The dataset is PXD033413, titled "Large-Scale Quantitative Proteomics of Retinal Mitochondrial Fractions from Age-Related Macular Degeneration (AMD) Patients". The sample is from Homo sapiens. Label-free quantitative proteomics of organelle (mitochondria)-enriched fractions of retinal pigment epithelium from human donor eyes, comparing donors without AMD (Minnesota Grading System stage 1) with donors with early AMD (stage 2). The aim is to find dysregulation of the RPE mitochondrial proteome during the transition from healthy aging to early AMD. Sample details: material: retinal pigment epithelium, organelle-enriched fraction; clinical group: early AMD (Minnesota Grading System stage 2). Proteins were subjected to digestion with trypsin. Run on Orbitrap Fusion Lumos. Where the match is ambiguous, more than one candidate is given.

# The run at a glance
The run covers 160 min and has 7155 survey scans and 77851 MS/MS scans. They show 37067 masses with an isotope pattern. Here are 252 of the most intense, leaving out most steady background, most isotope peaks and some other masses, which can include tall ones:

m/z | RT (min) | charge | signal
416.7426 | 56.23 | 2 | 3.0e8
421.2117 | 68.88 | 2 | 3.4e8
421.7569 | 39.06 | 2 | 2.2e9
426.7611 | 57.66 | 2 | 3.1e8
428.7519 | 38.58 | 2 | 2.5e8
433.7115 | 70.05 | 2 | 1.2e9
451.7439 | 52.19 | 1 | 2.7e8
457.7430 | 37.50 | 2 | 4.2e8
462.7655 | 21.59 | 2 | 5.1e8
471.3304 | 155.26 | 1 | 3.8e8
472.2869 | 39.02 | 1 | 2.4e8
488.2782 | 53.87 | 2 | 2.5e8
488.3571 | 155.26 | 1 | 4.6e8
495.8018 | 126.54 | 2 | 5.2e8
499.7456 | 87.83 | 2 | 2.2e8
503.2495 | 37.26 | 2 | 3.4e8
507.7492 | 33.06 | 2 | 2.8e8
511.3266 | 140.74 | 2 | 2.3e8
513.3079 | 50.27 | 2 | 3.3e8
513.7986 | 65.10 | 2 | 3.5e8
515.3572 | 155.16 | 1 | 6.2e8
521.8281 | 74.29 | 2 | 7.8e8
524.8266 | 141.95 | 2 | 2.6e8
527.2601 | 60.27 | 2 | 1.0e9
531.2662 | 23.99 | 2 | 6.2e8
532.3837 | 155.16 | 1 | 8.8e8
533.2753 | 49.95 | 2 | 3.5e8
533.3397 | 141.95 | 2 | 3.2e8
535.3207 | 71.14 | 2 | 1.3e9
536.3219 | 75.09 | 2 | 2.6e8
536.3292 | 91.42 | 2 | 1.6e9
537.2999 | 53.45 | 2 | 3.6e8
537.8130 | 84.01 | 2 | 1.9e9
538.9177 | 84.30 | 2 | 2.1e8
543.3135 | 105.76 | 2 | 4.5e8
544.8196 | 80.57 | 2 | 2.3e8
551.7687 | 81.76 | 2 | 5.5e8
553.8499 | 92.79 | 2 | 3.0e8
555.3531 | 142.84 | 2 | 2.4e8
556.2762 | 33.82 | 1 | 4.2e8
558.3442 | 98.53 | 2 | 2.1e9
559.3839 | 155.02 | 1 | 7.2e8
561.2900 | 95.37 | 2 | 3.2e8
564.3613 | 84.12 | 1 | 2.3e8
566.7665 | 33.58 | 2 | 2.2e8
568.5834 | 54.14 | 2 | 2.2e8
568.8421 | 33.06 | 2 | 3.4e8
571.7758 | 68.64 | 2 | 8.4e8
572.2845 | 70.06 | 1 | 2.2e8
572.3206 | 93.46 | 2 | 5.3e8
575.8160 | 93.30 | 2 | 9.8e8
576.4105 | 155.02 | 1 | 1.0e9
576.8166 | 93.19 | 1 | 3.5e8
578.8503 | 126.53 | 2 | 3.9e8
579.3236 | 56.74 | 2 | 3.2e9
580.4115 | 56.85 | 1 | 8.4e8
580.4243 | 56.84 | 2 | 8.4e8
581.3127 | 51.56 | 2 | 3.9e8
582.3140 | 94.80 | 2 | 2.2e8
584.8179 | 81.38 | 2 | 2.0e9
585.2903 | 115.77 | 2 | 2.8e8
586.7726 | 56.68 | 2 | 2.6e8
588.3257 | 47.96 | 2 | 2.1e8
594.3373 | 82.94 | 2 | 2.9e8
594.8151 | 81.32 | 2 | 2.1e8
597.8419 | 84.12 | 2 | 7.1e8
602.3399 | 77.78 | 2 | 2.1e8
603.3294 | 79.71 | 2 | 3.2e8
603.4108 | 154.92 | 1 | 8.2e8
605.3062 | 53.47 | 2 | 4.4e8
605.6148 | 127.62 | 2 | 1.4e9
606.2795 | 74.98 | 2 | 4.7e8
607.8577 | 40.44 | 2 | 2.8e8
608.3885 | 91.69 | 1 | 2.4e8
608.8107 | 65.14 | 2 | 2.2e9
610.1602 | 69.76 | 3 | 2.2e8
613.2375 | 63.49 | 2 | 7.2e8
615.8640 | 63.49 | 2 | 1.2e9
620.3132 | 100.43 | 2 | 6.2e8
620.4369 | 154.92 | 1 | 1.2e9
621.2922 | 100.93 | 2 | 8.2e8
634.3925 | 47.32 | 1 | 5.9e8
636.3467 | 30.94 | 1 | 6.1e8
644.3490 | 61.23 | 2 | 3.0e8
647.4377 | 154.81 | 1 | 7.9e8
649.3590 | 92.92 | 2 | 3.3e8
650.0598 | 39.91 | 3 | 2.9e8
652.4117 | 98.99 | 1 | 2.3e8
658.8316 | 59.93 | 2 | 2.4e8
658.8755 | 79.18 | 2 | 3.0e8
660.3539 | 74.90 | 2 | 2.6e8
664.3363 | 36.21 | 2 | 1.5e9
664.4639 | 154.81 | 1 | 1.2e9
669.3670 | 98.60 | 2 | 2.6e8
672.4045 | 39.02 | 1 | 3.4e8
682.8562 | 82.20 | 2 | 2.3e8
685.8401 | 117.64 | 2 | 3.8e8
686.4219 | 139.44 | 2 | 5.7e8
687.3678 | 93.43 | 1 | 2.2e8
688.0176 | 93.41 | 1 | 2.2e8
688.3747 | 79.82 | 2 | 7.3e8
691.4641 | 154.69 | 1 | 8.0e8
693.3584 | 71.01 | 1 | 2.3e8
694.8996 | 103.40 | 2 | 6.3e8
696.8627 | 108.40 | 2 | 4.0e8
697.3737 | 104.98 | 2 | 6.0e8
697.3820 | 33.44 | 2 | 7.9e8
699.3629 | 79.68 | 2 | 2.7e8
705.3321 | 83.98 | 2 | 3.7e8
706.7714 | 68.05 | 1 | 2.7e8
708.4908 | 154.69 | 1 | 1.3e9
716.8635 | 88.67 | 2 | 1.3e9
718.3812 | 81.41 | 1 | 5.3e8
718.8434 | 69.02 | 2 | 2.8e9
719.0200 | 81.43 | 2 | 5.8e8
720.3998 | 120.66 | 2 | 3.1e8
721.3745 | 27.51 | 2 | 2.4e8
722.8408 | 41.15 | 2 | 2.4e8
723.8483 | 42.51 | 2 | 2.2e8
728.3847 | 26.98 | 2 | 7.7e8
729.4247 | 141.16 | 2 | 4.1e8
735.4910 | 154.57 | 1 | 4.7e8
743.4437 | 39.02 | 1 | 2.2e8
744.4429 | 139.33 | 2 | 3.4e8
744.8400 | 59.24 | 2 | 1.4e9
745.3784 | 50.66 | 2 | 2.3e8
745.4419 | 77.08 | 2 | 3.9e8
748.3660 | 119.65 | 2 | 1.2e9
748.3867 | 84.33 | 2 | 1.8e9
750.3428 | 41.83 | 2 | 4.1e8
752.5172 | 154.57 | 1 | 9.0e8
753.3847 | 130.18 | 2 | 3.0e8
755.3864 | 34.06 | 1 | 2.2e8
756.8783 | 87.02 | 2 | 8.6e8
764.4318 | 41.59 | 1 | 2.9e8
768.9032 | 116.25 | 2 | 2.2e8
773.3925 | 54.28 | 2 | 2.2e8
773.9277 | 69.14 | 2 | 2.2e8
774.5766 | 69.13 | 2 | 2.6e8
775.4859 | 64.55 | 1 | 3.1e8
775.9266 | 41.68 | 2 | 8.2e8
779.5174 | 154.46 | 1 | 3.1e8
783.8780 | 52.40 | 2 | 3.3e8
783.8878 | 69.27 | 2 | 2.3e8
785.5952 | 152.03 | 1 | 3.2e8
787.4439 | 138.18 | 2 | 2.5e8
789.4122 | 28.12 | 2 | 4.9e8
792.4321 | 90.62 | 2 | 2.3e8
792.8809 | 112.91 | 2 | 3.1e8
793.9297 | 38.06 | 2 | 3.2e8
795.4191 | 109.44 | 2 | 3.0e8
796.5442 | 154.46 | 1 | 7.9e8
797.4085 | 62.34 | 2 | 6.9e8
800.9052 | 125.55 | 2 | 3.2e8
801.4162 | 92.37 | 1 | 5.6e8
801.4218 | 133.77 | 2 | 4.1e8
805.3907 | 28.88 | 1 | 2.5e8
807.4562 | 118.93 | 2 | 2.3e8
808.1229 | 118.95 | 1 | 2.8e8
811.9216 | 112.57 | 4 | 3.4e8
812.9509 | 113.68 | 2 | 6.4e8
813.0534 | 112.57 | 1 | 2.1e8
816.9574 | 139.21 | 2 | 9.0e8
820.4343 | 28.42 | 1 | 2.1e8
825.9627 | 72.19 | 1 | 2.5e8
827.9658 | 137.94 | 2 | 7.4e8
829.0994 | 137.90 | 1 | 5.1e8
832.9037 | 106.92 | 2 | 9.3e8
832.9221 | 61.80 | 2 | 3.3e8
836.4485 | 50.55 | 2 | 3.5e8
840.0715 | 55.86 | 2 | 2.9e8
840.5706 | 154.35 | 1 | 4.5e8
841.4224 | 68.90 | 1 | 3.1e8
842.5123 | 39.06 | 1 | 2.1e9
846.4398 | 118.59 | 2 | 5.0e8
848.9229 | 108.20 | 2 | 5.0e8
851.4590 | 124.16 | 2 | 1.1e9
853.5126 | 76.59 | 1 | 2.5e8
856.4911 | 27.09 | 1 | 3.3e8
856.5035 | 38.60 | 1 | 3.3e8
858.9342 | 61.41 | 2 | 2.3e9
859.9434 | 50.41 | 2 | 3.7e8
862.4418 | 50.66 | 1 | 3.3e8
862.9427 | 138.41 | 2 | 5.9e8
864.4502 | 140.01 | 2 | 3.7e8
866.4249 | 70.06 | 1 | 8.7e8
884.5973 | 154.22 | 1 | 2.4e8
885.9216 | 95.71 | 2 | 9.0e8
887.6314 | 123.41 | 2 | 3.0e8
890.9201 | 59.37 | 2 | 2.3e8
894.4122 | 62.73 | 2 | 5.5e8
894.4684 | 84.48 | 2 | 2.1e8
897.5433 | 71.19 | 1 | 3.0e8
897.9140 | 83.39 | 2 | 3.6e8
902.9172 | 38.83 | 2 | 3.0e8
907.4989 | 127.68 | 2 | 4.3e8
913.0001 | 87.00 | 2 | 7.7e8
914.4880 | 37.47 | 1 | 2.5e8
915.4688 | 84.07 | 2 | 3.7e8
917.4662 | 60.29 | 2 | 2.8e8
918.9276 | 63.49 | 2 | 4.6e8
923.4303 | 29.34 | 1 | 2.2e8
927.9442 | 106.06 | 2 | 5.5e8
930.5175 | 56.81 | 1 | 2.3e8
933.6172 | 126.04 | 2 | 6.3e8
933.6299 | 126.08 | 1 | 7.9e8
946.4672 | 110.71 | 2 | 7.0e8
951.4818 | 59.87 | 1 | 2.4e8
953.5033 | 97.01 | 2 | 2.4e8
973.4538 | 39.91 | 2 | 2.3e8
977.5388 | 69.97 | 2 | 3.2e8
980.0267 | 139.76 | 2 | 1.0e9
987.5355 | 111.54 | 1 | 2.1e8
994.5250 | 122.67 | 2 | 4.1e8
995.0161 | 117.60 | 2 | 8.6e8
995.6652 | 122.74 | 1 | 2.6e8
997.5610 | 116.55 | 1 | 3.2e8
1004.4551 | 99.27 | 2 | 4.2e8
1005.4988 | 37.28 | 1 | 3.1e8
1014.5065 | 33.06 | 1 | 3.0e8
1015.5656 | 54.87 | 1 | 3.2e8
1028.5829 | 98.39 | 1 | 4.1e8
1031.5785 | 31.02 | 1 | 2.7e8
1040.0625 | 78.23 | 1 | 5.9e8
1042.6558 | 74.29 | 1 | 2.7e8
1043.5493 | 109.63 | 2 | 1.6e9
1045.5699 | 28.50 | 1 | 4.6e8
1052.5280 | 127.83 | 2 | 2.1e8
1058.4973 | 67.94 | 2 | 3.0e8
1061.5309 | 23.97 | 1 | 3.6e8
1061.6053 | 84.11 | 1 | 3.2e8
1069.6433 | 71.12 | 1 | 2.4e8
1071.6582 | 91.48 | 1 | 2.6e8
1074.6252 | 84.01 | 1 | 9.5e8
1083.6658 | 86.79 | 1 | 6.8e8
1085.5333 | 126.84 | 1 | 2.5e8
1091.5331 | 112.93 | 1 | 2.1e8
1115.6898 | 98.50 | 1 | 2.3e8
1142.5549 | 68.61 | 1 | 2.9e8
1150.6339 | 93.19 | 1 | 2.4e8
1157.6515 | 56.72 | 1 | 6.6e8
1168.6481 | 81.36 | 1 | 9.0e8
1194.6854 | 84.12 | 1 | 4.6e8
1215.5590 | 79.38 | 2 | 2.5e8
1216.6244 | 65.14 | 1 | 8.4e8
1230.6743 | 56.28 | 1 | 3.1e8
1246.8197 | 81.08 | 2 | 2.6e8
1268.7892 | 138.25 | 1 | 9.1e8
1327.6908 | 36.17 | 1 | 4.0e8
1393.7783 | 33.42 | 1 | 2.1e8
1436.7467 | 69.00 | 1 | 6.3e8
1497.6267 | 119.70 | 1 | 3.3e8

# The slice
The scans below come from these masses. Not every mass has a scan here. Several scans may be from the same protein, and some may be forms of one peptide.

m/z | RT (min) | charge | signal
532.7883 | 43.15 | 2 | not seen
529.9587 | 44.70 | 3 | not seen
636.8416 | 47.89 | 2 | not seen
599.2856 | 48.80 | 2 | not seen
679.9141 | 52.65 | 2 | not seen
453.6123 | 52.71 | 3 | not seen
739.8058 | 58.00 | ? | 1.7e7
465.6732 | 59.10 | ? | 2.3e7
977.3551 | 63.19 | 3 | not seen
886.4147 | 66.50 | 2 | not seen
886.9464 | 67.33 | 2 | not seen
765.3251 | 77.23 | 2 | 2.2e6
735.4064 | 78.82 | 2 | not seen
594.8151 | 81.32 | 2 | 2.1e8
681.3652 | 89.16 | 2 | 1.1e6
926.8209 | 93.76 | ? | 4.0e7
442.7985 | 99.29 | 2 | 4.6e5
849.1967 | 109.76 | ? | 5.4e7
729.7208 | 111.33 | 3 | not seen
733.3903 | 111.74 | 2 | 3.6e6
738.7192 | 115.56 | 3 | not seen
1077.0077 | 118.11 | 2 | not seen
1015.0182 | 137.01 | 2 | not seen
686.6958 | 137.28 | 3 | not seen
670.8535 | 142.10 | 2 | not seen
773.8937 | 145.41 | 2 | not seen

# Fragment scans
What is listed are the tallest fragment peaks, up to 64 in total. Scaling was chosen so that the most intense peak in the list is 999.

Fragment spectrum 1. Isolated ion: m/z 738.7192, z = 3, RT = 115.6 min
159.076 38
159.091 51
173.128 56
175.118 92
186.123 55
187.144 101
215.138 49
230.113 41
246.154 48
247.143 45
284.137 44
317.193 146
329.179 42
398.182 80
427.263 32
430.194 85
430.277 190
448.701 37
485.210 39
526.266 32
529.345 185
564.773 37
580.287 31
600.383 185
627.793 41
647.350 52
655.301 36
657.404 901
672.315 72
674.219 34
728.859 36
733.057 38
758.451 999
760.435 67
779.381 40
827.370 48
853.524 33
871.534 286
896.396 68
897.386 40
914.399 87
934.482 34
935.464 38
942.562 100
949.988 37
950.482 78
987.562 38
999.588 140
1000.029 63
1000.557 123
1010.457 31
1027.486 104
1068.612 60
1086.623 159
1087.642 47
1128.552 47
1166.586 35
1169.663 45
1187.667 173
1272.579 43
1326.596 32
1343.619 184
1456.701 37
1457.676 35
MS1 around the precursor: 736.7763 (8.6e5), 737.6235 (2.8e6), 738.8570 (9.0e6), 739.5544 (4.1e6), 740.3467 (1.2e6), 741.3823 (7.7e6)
Proposed peptide: GKEDPWNSITSGALTGAVLAAR, probability 0.99
Source protein: Mitochondrial import inner membrane translocase subunit Tim17-B (TIMM17B, O60830)
Ion assignments:
758.451 y8
657.404 y7
871.534 y9
430.277 y4
529.345 y5
600.383 y6
1343.619 b13
1187.667 y13
1086.623 y12
317.193 y3
999.588 y11
1027.486 b9
187.144 IT-CO internal
942.562 y10
175.118 y1
914.399 b8
430.194 b4
398.182 PWN internal
950.482 y19++
672.315 b13++
896.396 b8-H2O
1068.612 y12-H2O
186.123 b2
159.091 W immonium
215.138 IT internal
827.370 b7
246.154 y2
1169.663 y13-H2O
284.137 PW internal
1272.579 b12
329.179 SGAL internal
627.793 b12-H2O++
230.113 TGA internal
897.386 b8-NH3
779.381 b15++
733.057 parent-NH3+++
159.076 TG internal
1456.701 b14
564.773 b10++
448.701 b8-H2O++
728.859 b14++
853.524 y9-H2O
1326.596 b13-NH3
427.263 y9-H2O++
1010.457 b9-NH3

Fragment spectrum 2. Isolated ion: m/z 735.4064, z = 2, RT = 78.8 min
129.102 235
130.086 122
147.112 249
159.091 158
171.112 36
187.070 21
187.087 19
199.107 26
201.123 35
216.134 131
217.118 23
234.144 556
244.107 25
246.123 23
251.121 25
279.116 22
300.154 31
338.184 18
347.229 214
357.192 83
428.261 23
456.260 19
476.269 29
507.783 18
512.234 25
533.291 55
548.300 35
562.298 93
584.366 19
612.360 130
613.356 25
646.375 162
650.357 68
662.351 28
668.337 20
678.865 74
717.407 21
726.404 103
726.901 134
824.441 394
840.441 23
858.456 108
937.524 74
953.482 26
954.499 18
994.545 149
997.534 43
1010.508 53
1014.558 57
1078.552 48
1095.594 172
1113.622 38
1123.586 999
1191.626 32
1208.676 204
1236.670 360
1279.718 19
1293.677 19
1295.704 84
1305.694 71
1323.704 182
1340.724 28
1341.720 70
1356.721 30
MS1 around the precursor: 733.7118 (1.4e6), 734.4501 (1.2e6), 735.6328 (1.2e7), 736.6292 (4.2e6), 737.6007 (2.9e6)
Proposed peptide: LGWVRPDLGELSK, probability 0.99
Source protein: NADH dehydrogenase [ubiquinone] 1 alpha subcomplex subunit 8 (NDUFA8, P51970)
Ion assignments:
1123.586 b10
234.144 y2
824.441 b7
1236.670 b11
147.112 y1
129.102 y1-H2O
347.229 y3
1208.676 a11
1323.704 b12
1095.594 a10
646.375 y6
159.091 W immonium
994.545 b9
726.901 parent-NH3++
216.134 y2-H2O
612.360 b5
130.086 y1-NH3
858.456 y8
726.404 parent-H2O++
562.298 b10++
1295.704 a12
357.192 b3
678.865 y12++
937.524 b8
1305.694 b12-H2O
650.357 y11++
1014.558 y9
533.291 y5
997.534 y9-NH3
1113.622 y10
171.112 b2
201.123 LS internal
300.154 LGE internal
1356.721 y12
476.269 y4
662.351 b12++
512.234 PDLGE internal
244.107 GW internal
217.118 y2-NH3
840.441 y8-H2O
428.261 a4
187.070 GE internal
584.366 a5
456.260 b4
507.783 y9++

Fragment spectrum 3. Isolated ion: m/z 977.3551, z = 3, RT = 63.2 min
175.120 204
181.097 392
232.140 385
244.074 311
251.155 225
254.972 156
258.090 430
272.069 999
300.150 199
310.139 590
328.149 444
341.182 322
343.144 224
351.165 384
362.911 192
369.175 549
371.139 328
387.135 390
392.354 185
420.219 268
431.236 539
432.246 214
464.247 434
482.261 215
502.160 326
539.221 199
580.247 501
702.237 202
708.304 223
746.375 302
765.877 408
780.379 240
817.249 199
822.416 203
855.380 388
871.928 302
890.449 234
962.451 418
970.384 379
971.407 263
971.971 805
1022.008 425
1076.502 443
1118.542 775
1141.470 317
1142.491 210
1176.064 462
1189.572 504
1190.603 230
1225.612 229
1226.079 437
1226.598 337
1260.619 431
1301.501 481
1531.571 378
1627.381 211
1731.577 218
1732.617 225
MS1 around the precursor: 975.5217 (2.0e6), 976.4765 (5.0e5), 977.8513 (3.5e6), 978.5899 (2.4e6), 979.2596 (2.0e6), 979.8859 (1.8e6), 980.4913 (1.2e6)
Proposed peptide: (-17.03)-QC(+57.02)VPTEPC(+57.02)EDAEDDC(+57.02)GNDFQC(+57.02)STGR, probability 0.90
Source protein: Complement component C9 (C9, P02748)
Ion assignments:
272.069 b2
310.139 PTE-H2O internal
580.247 y5
1301.501 y11
328.149 PTE internal
387.135 EPC(+57.02) internal
855.380 y7
232.140 y2
1531.571 y13
371.139 b3
502.160 PC(+57.02)ED internal
1141.470 y10
244.074 a2
420.219 y4
343.144 a3
708.304 y6
175.120 y1
702.237 PC(+57.02)EDAE internal

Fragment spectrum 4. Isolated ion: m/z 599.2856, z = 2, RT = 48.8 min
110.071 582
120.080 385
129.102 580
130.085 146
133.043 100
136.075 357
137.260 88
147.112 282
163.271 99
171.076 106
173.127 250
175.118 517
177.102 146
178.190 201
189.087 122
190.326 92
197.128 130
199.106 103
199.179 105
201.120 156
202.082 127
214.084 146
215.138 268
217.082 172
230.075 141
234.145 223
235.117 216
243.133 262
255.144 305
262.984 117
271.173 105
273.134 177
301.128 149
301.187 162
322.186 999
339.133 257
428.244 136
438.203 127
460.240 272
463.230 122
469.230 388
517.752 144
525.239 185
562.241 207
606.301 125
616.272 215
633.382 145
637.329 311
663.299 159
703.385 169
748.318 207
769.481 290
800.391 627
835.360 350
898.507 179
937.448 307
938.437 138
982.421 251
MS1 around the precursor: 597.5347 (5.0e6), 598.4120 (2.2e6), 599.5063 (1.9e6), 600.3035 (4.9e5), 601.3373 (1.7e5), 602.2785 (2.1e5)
Proposed peptide: YPHYLSDFR, probability 0.99
Source protein: Anion exchange protein 2 (SLC4A2, P04920)
Ion assignments:
322.186 y2
800.391 y6
110.071 H immonium
175.118 y1
469.230 y7++
120.080 F immonium
136.075 Y immonium
637.329 y5
937.448 y7
517.752 y8++

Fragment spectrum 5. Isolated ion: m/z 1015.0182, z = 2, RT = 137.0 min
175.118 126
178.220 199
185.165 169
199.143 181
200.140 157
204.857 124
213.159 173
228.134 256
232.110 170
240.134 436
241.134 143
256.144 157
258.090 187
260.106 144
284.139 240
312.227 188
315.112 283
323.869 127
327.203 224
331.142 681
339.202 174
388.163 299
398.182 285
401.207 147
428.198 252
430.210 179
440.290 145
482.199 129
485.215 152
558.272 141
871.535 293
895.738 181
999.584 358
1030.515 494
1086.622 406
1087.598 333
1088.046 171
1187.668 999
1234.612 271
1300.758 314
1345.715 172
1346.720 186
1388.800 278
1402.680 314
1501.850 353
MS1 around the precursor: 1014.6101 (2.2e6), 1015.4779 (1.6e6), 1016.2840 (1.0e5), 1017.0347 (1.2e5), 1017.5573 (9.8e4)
Compared with scan 1, this peptide measures about 185.11 Da lighter. The peaks in common include that scan's y1, y9, y11, y12 and y13.
Proposed peptide: EDPWNSITSGALTGAVLAAR, probability 0.90
Source protein: Mitochondrial import inner membrane translocase subunit Tim17-B (TIMM17B, O60830)
Ion assignments:
1187.668 y13
1086.622 y12
999.584 y11
1300.758 y14
388.163 WNS internal
871.535 y9
398.182 PWN internal
228.134 GAV internal
485.215 PWNS internal
175.118 y1
Probable co-eluting peptide: VAC(+57.02)VQVVIIPC(+57.02)GITNALSEEDKEALIAK/3 at m/z 1014.20, with b3 331.142, b4 430.210, b5 558.272, y12 1345.715

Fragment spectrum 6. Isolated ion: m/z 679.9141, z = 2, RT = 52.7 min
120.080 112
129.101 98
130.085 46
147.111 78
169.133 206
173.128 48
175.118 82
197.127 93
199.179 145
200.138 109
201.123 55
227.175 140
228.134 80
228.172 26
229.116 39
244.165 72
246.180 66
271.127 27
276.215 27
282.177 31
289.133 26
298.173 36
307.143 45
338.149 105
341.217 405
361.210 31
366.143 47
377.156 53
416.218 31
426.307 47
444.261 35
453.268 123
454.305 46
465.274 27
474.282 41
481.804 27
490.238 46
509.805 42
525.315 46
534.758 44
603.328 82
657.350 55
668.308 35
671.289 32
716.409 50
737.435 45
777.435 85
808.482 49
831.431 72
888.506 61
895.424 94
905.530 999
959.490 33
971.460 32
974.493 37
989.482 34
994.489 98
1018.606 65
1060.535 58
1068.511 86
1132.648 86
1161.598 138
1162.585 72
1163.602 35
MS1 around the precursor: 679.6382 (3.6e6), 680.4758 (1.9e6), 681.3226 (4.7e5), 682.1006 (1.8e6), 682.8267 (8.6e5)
Proposed peptide: LLNLPASLRPHK, probability 0.99
Source protein: Trafficking protein particle complex subunit 9 (TRAPPC9, Q96Q05)
Ion assignments:
905.530 y8
341.217 b3
199.179 a2
227.175 b2
453.268 y8++
200.138 LN-CO internal
129.101 y1-H2O
1132.648 y10
228.134 LN internal
147.111 y1
1018.606 y9
888.506 y8-NH3
201.123 SL internal
808.482 y7
173.128 SL-CO internal
426.307 a4
525.315 PASLR internal
130.085 y1-NH3
454.305 b4
737.435 y6
509.805 y9++
444.261 y8-H2O++

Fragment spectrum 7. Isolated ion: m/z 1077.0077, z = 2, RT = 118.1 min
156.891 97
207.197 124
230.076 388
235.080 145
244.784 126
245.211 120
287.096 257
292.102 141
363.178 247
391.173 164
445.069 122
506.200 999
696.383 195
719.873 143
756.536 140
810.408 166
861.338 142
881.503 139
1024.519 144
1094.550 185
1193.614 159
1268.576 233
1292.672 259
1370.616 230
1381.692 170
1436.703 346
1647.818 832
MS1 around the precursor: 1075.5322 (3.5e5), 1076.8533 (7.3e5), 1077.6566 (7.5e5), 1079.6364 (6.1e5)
Proposed peptide: HN(-17.03)GVDPEEVVEQYGIDTIR, probability 0.40; alternatively another sequence or form, probability 0.60
Source protein: Leucine--tRNA ligase, mitochondrial (LARS2, Q15031), if the peptide is right
Ion assignments:
506.200 b5
1647.818 y14
1292.672 y11
363.178 a4
1094.550 y9
391.173 b4
1193.614 y10
235.080 b2
861.338 b8
292.102 b3

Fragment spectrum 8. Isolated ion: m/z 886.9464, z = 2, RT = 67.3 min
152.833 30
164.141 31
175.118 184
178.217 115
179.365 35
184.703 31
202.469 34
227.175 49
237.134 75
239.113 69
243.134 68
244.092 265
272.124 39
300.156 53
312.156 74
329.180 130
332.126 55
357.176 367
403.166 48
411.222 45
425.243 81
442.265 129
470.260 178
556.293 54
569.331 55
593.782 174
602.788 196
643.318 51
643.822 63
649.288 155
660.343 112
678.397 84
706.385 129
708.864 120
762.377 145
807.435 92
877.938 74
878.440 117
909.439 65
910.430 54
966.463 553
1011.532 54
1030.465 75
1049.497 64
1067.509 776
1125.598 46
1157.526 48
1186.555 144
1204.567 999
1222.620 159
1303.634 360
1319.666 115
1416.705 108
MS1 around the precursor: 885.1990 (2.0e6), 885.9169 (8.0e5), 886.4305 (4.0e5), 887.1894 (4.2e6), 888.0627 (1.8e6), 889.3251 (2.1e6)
Proposed peptide: GGELLVHTGFLGSSQDR, probability 0.99
Source protein: Type-1 angiotensin II receptor-associated protein (AGTRAP, Q6RW13)
Ion assignments:
1204.567 y11
1067.509 y10
966.463 y9
357.176 b4
1303.634 y12
244.092 b3
602.788 y11++
175.118 y1
470.260 b5
593.782 y11-H2O++
649.288 y6
762.377 y7
1186.555 y11-H2O
329.180 a4
442.265 a5
706.385 b7
708.864 y13++
878.440 parent-NH3++
807.435 b8
237.134 VH internal
877.938 parent-H2O++
239.113 HT internal
243.134 EL internal
909.439 y8
1049.497 y10-H2O
643.822 y12-H2O++ iso1
569.331 b6
1011.532 b10
300.156 GEL internal
643.318 y12-H2O++
227.175 LL internal

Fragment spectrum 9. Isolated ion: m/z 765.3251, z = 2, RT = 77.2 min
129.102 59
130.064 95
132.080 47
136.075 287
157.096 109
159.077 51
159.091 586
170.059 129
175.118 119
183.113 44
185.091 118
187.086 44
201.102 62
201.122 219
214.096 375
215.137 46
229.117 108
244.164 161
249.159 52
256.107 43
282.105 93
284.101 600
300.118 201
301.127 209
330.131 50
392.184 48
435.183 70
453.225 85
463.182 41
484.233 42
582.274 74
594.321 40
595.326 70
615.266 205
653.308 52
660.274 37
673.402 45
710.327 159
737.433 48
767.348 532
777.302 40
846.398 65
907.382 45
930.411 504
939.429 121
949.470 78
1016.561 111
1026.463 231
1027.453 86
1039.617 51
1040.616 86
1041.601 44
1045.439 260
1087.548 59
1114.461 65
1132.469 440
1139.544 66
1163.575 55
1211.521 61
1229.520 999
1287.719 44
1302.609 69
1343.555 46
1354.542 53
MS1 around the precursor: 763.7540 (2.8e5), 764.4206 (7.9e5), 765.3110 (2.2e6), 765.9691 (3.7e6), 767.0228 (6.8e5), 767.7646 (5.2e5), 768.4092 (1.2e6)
Proposed peptide: WNPSDYGGAEFMR, probability 0.99
Source protein: Neuronal acetylcholine receptor subunit alpha-3 (CHRNA3, P32297)
Ion assignments:
1229.520 y11
284.101 b2-NH3
159.091 W immonium
767.348 y7
930.411 y8
1132.469 y10
136.075 Y immonium
1045.439 y9
301.127 b2
615.266 y11++
300.118 PSD internal
710.327 y6
175.118 y1
185.091 PS internal
157.096 PS-CO internal
282.105 PSD-H2O internal
453.225 y3
582.274 y4
1114.461 y10-H2O
1211.521 y11-H2O
653.308 y5
1343.555 y12
463.182 PSDY internal
Probable co-eluting peptide: EVYLSGSFNNWSK/2 at m/z 765.86, with b2 229.117, y8 939.429, y9 1026.463, y10 1139.544, y11 1302.609

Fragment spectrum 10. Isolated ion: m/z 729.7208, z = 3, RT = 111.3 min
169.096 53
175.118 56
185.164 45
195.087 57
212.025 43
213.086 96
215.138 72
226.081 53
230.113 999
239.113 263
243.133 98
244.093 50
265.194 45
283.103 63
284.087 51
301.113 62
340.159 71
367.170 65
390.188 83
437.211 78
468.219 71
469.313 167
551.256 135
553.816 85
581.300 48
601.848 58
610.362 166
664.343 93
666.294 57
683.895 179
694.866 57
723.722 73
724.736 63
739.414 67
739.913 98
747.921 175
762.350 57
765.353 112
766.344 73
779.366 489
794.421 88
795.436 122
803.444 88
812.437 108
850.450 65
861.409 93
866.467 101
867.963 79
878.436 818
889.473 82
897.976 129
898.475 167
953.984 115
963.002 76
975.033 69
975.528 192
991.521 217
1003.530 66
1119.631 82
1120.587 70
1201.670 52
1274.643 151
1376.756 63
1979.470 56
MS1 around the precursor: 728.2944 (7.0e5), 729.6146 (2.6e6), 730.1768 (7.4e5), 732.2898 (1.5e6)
Proposed peptide: THTIFSLLGVDHAYVTSIGR, probability 0.90
Source protein: Chloride channel protein 2 (CLCN2, P51788)
Ion assignments:
239.113 b2
1274.643 y12
795.436 y7
866.467 y8
794.421 y15++
867.963 y16++
723.722 parent-H2O+++
340.159 b3
975.033 y18++
1003.530 y9
175.118 y1

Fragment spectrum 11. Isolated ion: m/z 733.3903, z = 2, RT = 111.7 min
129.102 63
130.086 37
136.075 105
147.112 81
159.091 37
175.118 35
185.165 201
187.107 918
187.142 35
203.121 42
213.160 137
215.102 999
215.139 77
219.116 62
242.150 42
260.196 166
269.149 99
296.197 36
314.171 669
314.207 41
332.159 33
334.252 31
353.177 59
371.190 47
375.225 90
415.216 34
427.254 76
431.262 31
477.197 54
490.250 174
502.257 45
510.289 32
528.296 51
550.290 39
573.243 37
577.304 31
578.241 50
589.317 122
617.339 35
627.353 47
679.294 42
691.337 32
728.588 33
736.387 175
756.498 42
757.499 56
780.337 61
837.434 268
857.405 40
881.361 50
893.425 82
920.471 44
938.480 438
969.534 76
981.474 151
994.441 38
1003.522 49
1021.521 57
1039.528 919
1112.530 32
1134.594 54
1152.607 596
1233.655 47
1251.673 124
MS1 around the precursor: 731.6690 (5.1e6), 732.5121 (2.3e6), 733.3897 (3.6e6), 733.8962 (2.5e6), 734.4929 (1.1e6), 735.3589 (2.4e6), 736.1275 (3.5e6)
Proposed peptide: DVVLTTTFVDDIK, probability 0.99
Source protein: Complement component C9 (C9, P02748)
Ion assignments:
215.102 b2
1039.528 y9
187.107 a2
314.171 b3
1152.607 y10
938.480 y8
837.434 y7
185.165 VL-CO internal
736.387 y6
490.250 y4
260.196 y2
213.160 VL internal
1251.673 y11
589.317 y5
375.225 y3
147.112 y1
215.139 LT internal
427.254 b4
129.102 y1-H2O
1021.521 y9-H2O
1134.594 y10-H2O
477.197 FVDD internal
528.296 b5
920.471 y8-H2O
314.207 VLT internal
130.086 y1-NH3
296.197 VLT-H2O internal
187.142 LT-CO internal
617.339 y11-H2O++
510.289 b5-H2O

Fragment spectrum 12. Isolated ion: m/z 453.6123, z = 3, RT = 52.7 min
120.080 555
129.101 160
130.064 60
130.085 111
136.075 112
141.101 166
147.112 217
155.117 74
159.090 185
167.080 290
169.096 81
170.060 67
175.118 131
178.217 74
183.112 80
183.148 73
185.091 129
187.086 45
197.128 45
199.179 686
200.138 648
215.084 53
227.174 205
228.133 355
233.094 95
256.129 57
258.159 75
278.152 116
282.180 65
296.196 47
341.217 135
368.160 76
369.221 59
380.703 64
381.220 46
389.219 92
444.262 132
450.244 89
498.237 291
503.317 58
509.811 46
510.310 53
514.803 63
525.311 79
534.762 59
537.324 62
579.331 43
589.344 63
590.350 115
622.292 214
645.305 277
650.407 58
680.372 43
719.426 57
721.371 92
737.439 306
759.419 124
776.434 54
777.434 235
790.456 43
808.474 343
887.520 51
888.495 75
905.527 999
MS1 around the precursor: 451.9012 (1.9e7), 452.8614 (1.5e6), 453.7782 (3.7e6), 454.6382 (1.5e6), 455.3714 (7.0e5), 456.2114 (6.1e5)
The same neutral mass as scan 6, in a different charge state and at about the same time. Shared peaks include that scan's b2, b3, y1, y6, y7, y8 and y9++.
Proposed peptide: LLNLPASLRPHK, probability 0.99
Source protein: Trafficking protein particle complex subunit 9 (TRAPPC9, Q96Q05)
Ion assignments:
905.527 y8
199.179 a2
808.474 y7
737.439 y6
147.112 y1
227.174 b2
129.101 y1-H2O
341.217 b3
444.262 y8-H2O++
130.085 y1-NH3
525.311 PASLR internal
888.495 y8-NH3
282.180 LPA internal
537.324 y4
369.221 y6++
650.407 y5
256.129 PAS internal
719.426 y6-H2O
510.310 y9++ iso1
887.520 y8-H2O
509.811 y9++
381.220 y3
790.456 y7-H2O

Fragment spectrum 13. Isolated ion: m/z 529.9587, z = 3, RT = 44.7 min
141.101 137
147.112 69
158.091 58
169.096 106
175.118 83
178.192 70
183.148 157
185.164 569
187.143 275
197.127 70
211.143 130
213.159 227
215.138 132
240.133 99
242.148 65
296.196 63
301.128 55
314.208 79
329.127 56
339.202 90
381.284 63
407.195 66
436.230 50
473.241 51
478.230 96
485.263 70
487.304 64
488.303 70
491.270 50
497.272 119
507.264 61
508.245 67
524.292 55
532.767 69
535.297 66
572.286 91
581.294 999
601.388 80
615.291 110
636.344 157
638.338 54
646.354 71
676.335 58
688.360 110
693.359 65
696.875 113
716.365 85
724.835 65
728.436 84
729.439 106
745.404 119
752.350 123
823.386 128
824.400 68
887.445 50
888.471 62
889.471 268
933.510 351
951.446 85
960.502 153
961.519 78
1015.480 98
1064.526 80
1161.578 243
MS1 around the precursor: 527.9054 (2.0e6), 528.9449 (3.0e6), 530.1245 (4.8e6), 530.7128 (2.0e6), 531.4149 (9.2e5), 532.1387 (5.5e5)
Proposed peptide: VLTLPLQAHHAMEK, probability 0.99
Source protein: Adiponectin receptor protein 1 (ADIPOR1, Q96A54)
Ion assignments:
581.294 y10++
185.164 a2
187.143 LT-CO internal
1161.578 y10
213.159 b2
183.148 LP-CO internal
215.138 LT internal
211.143 LP internal
823.386 y7
752.350 y6
688.360 y12++
615.291 y5
478.230 y4
572.286 y10-H2O++
339.202 PLQ internal
951.446 y8
1064.526 y9
314.208 b3
197.127 LT-H2O internal
147.112 y1
532.767 y9++
407.195 y3
242.148 LQ internal
296.196 b3-H2O

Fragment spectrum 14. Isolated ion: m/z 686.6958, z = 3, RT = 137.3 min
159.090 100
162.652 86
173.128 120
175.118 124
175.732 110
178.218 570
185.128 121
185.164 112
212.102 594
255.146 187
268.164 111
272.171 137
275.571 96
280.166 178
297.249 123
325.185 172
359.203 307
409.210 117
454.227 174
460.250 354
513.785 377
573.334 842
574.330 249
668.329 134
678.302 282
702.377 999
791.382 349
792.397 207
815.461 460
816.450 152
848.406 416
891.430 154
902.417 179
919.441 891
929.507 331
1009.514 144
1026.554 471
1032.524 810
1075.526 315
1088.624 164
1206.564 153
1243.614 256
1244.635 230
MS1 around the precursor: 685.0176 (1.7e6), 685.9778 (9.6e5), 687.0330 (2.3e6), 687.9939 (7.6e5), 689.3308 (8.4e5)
Proposed peptide: C(+39.99)AVLNHLGALPNIELTSPR, probability 0.70; alternatively another sequence or form, probability 0.30
Source protein: Monoacylglycerol lipase ABHD2 (ABHD2, P08910), if the peptide is right
Ion assignments:
702.377 y6
919.441 b9
573.334 y5
1032.524 b10
212.102 PN internal
1026.554 y9
815.461 y7
848.406 b8
513.785 y9++
460.250 y4
791.382 b7
929.507 y8
359.203 y3
678.302 b6
1243.614 b12
255.146 y2-NH3
902.417 b9-NH3
454.227 PNIE internal
325.185 LPN internal
816.450 y15++
272.171 y2
175.118 y1
185.128 AL internal

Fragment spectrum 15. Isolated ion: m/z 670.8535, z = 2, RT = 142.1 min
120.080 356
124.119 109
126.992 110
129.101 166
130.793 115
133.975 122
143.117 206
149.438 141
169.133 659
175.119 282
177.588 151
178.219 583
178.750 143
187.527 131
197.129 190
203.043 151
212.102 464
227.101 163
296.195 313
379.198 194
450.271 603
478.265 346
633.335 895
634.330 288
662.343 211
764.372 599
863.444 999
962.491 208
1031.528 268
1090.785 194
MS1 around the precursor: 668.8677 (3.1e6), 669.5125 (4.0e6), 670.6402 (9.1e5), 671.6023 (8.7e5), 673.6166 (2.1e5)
Proposed peptide: (-17.03)-QGLPVVMPVFDR, probability 0.90
Source protein: High affinity cAMP-specific and IBMX-insensitive 3',5'-cyclic phosphodiesterase 8B (PDE8B, O95263) (or a close relative)
Ion assignments:
863.444 y7
633.335 y5
169.133 PV-CO internal
450.271 a5
764.372 y6
120.080 F immonium
478.265 b5
296.195 PVV internal
175.119 y1
662.343 parent-NH3++
379.198 b4
197.129 PV internal

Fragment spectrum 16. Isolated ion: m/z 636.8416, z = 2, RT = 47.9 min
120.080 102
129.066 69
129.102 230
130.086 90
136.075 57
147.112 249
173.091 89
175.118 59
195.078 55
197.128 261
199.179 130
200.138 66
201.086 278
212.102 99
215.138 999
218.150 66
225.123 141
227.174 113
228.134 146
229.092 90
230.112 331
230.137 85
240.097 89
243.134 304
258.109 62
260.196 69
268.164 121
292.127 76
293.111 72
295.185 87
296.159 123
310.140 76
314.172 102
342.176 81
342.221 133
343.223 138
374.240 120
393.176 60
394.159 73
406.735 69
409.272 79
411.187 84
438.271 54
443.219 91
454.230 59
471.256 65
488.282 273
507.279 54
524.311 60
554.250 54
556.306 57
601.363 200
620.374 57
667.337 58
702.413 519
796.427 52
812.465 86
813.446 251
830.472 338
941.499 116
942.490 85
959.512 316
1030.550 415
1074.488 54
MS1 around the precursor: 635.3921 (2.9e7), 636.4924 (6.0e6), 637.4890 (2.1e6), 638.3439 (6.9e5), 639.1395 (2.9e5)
Proposed peptide: ELAEQTLNNIK, probability 0.99
Source protein: ATP-dependent RNA helicase DDX1 (DDX1, Q92499)
Ion assignments:
215.138 a2
702.413 y6
1030.550 y9
830.472 y7
230.112 QT internal
959.512 y8
243.134 b2
201.086 AE internal
488.282 y4
813.446 y7-NH3
147.112 y1
129.102 y1-H2O
601.363 y5
228.134 LN internal
225.123 b2-H2O
296.159 b3-H2O
374.240 y3
941.499 y8-H2O
314.172 b3
212.102 QT-H2O internal
130.086 y1-NH3
229.092 NN internal
240.097 EQ-H2O internal
173.091 AE-CO internal
812.465 y7-H2O
942.490 y8-NH3
342.176 LNN internal
406.735 y7-H2O++
260.196 y2
200.138 LN-CO internal
471.256 y4-NH3
258.109 EQ internal
554.250 b5-NH3

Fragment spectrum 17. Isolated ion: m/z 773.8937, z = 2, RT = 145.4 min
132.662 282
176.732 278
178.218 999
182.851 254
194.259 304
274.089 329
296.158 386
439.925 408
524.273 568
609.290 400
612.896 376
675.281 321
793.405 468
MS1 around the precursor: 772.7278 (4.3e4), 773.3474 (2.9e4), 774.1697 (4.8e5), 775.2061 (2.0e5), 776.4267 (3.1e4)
Proposed peptide: (-17.03)-QAIIDMVLATEMTK, probability 0.90
Source protein: High affinity cAMP-specific and IBMX-insensitive 3',5'-cyclic phosphodiesterase 8B (PDE8B, O95263)
Ion assignments:
524.273 b5
793.405 y7
609.290 y5
296.158 b3

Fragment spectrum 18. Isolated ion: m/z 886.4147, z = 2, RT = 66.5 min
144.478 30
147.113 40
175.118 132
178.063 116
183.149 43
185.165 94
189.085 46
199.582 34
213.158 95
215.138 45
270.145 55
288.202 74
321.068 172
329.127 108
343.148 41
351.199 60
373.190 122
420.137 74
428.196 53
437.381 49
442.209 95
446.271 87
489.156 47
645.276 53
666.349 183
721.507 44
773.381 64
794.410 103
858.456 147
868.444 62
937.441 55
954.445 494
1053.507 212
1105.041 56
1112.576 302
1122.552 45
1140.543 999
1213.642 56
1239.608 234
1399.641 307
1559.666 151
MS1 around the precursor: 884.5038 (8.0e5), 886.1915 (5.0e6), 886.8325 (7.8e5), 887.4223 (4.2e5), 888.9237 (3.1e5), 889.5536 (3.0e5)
Proposed peptide: VLC(+57.02)C(+57.02)VSVC(+57.02)QGYSALR, probability 0.99
Source protein: Monoacylglycerol lipase ABHD2 (ABHD2, P08910)
Ion assignments:
1140.543 y10
954.445 y8
1399.641 y12
1239.608 y11
1053.507 y9
666.349 y6
321.068 C(+57.02)C(+57.02) internal
1559.666 y13
175.118 y1
373.190 b3
794.410 y7
213.158 b2
185.165 a2
446.271 y4
288.202 y2
420.137 C(+57.02)C(+57.02)V internal

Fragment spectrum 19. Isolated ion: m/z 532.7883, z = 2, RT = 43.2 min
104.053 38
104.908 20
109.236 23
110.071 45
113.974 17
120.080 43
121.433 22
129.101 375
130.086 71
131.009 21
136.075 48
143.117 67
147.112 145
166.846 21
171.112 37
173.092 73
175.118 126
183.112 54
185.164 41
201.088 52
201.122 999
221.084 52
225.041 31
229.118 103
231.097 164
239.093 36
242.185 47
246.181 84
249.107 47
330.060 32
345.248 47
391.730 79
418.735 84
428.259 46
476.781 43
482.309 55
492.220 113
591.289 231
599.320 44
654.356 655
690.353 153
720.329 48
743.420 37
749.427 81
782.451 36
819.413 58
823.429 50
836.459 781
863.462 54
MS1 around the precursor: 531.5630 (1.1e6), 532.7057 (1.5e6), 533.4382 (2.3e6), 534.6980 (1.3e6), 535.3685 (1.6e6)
Proposed peptide: DLSD(-18.01)GIHVVK, probability 0.85; alternatively another sequence or form, probability 0.15
Source protein: Cytoskeleton-associated protein 4 (CKAP4, Q07065)
Ion assignments:
201.122 a2
836.459 y8
129.101 y1-H2O
147.112 y1
229.118 b2
418.735 y8++
246.181 y2
749.427 y7
130.086 y1-NH3
143.117 GI-CO internal
482.309 y4
720.329 b7
345.248 y3
110.071 H immonium
171.112 GI internal

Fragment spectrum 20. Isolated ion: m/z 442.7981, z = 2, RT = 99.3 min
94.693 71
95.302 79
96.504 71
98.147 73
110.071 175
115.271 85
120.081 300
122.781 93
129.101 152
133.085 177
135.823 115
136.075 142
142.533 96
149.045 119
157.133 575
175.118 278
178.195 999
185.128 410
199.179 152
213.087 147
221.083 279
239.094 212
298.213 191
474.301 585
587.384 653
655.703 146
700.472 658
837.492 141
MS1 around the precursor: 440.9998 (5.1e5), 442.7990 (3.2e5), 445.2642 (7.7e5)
Proposed peptide: ALLLSVLR, probability 0.98
Source protein: Transmembrane protein 35B (TMEM35B, Q8NCS4)
Ion assignments:
700.472 y6
587.384 y5
474.301 y4
157.133 a2
185.128 b2
175.118 y1
298.213 b3

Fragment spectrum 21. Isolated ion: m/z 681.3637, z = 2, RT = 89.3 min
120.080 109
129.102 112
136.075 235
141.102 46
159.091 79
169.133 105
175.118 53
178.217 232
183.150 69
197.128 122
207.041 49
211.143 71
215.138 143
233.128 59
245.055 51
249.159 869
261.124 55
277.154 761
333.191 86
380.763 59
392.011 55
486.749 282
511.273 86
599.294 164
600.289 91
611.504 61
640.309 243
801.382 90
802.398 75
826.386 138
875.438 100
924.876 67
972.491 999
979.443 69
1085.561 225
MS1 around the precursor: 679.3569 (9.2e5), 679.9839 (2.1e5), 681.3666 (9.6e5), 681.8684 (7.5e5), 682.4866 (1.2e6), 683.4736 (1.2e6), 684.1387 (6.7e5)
Proposed peptide: IYLPYLHEWK, probability 0.99
Source protein: Tumor susceptibility gene 101 protein (TSG101, Q99816)
Ion assignments:
972.491 y7
249.159 a2
277.154 b2
486.749 y7++
640.309 PYLHE internal
136.075 Y immonium
599.294 y4
826.386 PYLHEW internal
129.102 y1-H2O
875.438 y6
333.191 y2
159.091 W immonium
211.143 LP internal
183.150 LP-CO internal
233.128 PY-CO internal
261.124 PY internal

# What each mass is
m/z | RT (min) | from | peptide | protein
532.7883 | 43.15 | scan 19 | DLSD(-18.01)GIHVVK | CKAP4
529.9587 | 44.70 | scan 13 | VLTLPLQAHHAMEK | ADIPOR1
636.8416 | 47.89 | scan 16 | ELAEQTLNNIK | DDX1
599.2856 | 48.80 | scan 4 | YPHYLSDFR | SLC4A2
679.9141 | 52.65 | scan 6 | LLNLPASLRPHK | TRAPPC9
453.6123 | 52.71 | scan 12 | LLNLPASLRPHK | TRAPPC9
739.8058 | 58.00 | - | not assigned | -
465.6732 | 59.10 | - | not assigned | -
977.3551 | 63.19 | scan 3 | (-17.03)-QC(+57.02)VPTEPC(+57.02)EDAEDDC(+57.02)GNDFQC(+57.02)STGR | C9
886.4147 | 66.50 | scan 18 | VLC(+57.02)C(+57.02)VSVC(+57.02)QGYSALR | ABHD2
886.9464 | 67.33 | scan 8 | GGELLVHTGFLGSSQDR | AGTRAP
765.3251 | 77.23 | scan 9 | WNPSDYGGAEFMR | CHRNA3
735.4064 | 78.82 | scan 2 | LGWVRPDLGELSK | NDUFA8
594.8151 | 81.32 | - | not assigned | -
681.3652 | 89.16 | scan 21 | IYLPYLHEWK | TSG101
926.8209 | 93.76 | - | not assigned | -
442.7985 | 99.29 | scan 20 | ALLLSVLR | TMEM35B
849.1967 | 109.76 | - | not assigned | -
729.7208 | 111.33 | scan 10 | THTIFSLLGVDHAYVTSIGR | CLCN2
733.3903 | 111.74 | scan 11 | DVVLTTTFVDDIK | C9
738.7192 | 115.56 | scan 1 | GKEDPWNSITSGALTGAVLAAR | TIMM17B
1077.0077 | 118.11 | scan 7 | HN(-17.03)GVDPEEVVEQYGIDTIR (only a guess) | LARS2, if the peptide is right
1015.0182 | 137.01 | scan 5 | EDPWNSITSGALTGAVLAAR | TIMM17B
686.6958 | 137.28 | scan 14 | C(+39.99)AVLNHLGALPNIELTSPR (uncertain) | ABHD2, if the peptide is right
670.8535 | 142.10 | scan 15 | (-17.03)-QGLPVVMPVFDR | PDE8B (or a close relative)
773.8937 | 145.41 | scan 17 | (-17.03)-QAIIDMVLATEMTK | PDE8B

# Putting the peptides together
- Scans 1 and 5: 2 peptides of Mitochondrial import inner membrane translocase subunit Tim17-B (TIMM17B, O60830). These scans cover residues 85-106 of its 172 residues.
- Scans 3 and 11: 2 peptides of Complement component C9 (C9, P02748). These scans cover residues 87-111 and 312-324 of its 559 residues.
- Scans 15 and 17: 2 peptides of High affinity cAMP-specific and IBMX-insensitive 3',5'-cyclic phosphodiesterase 8B (PDE8B, O95263). These scans cover residues 718-731 and 813-824 of its 885 residues. 1 of the peptides could also come from a close relative.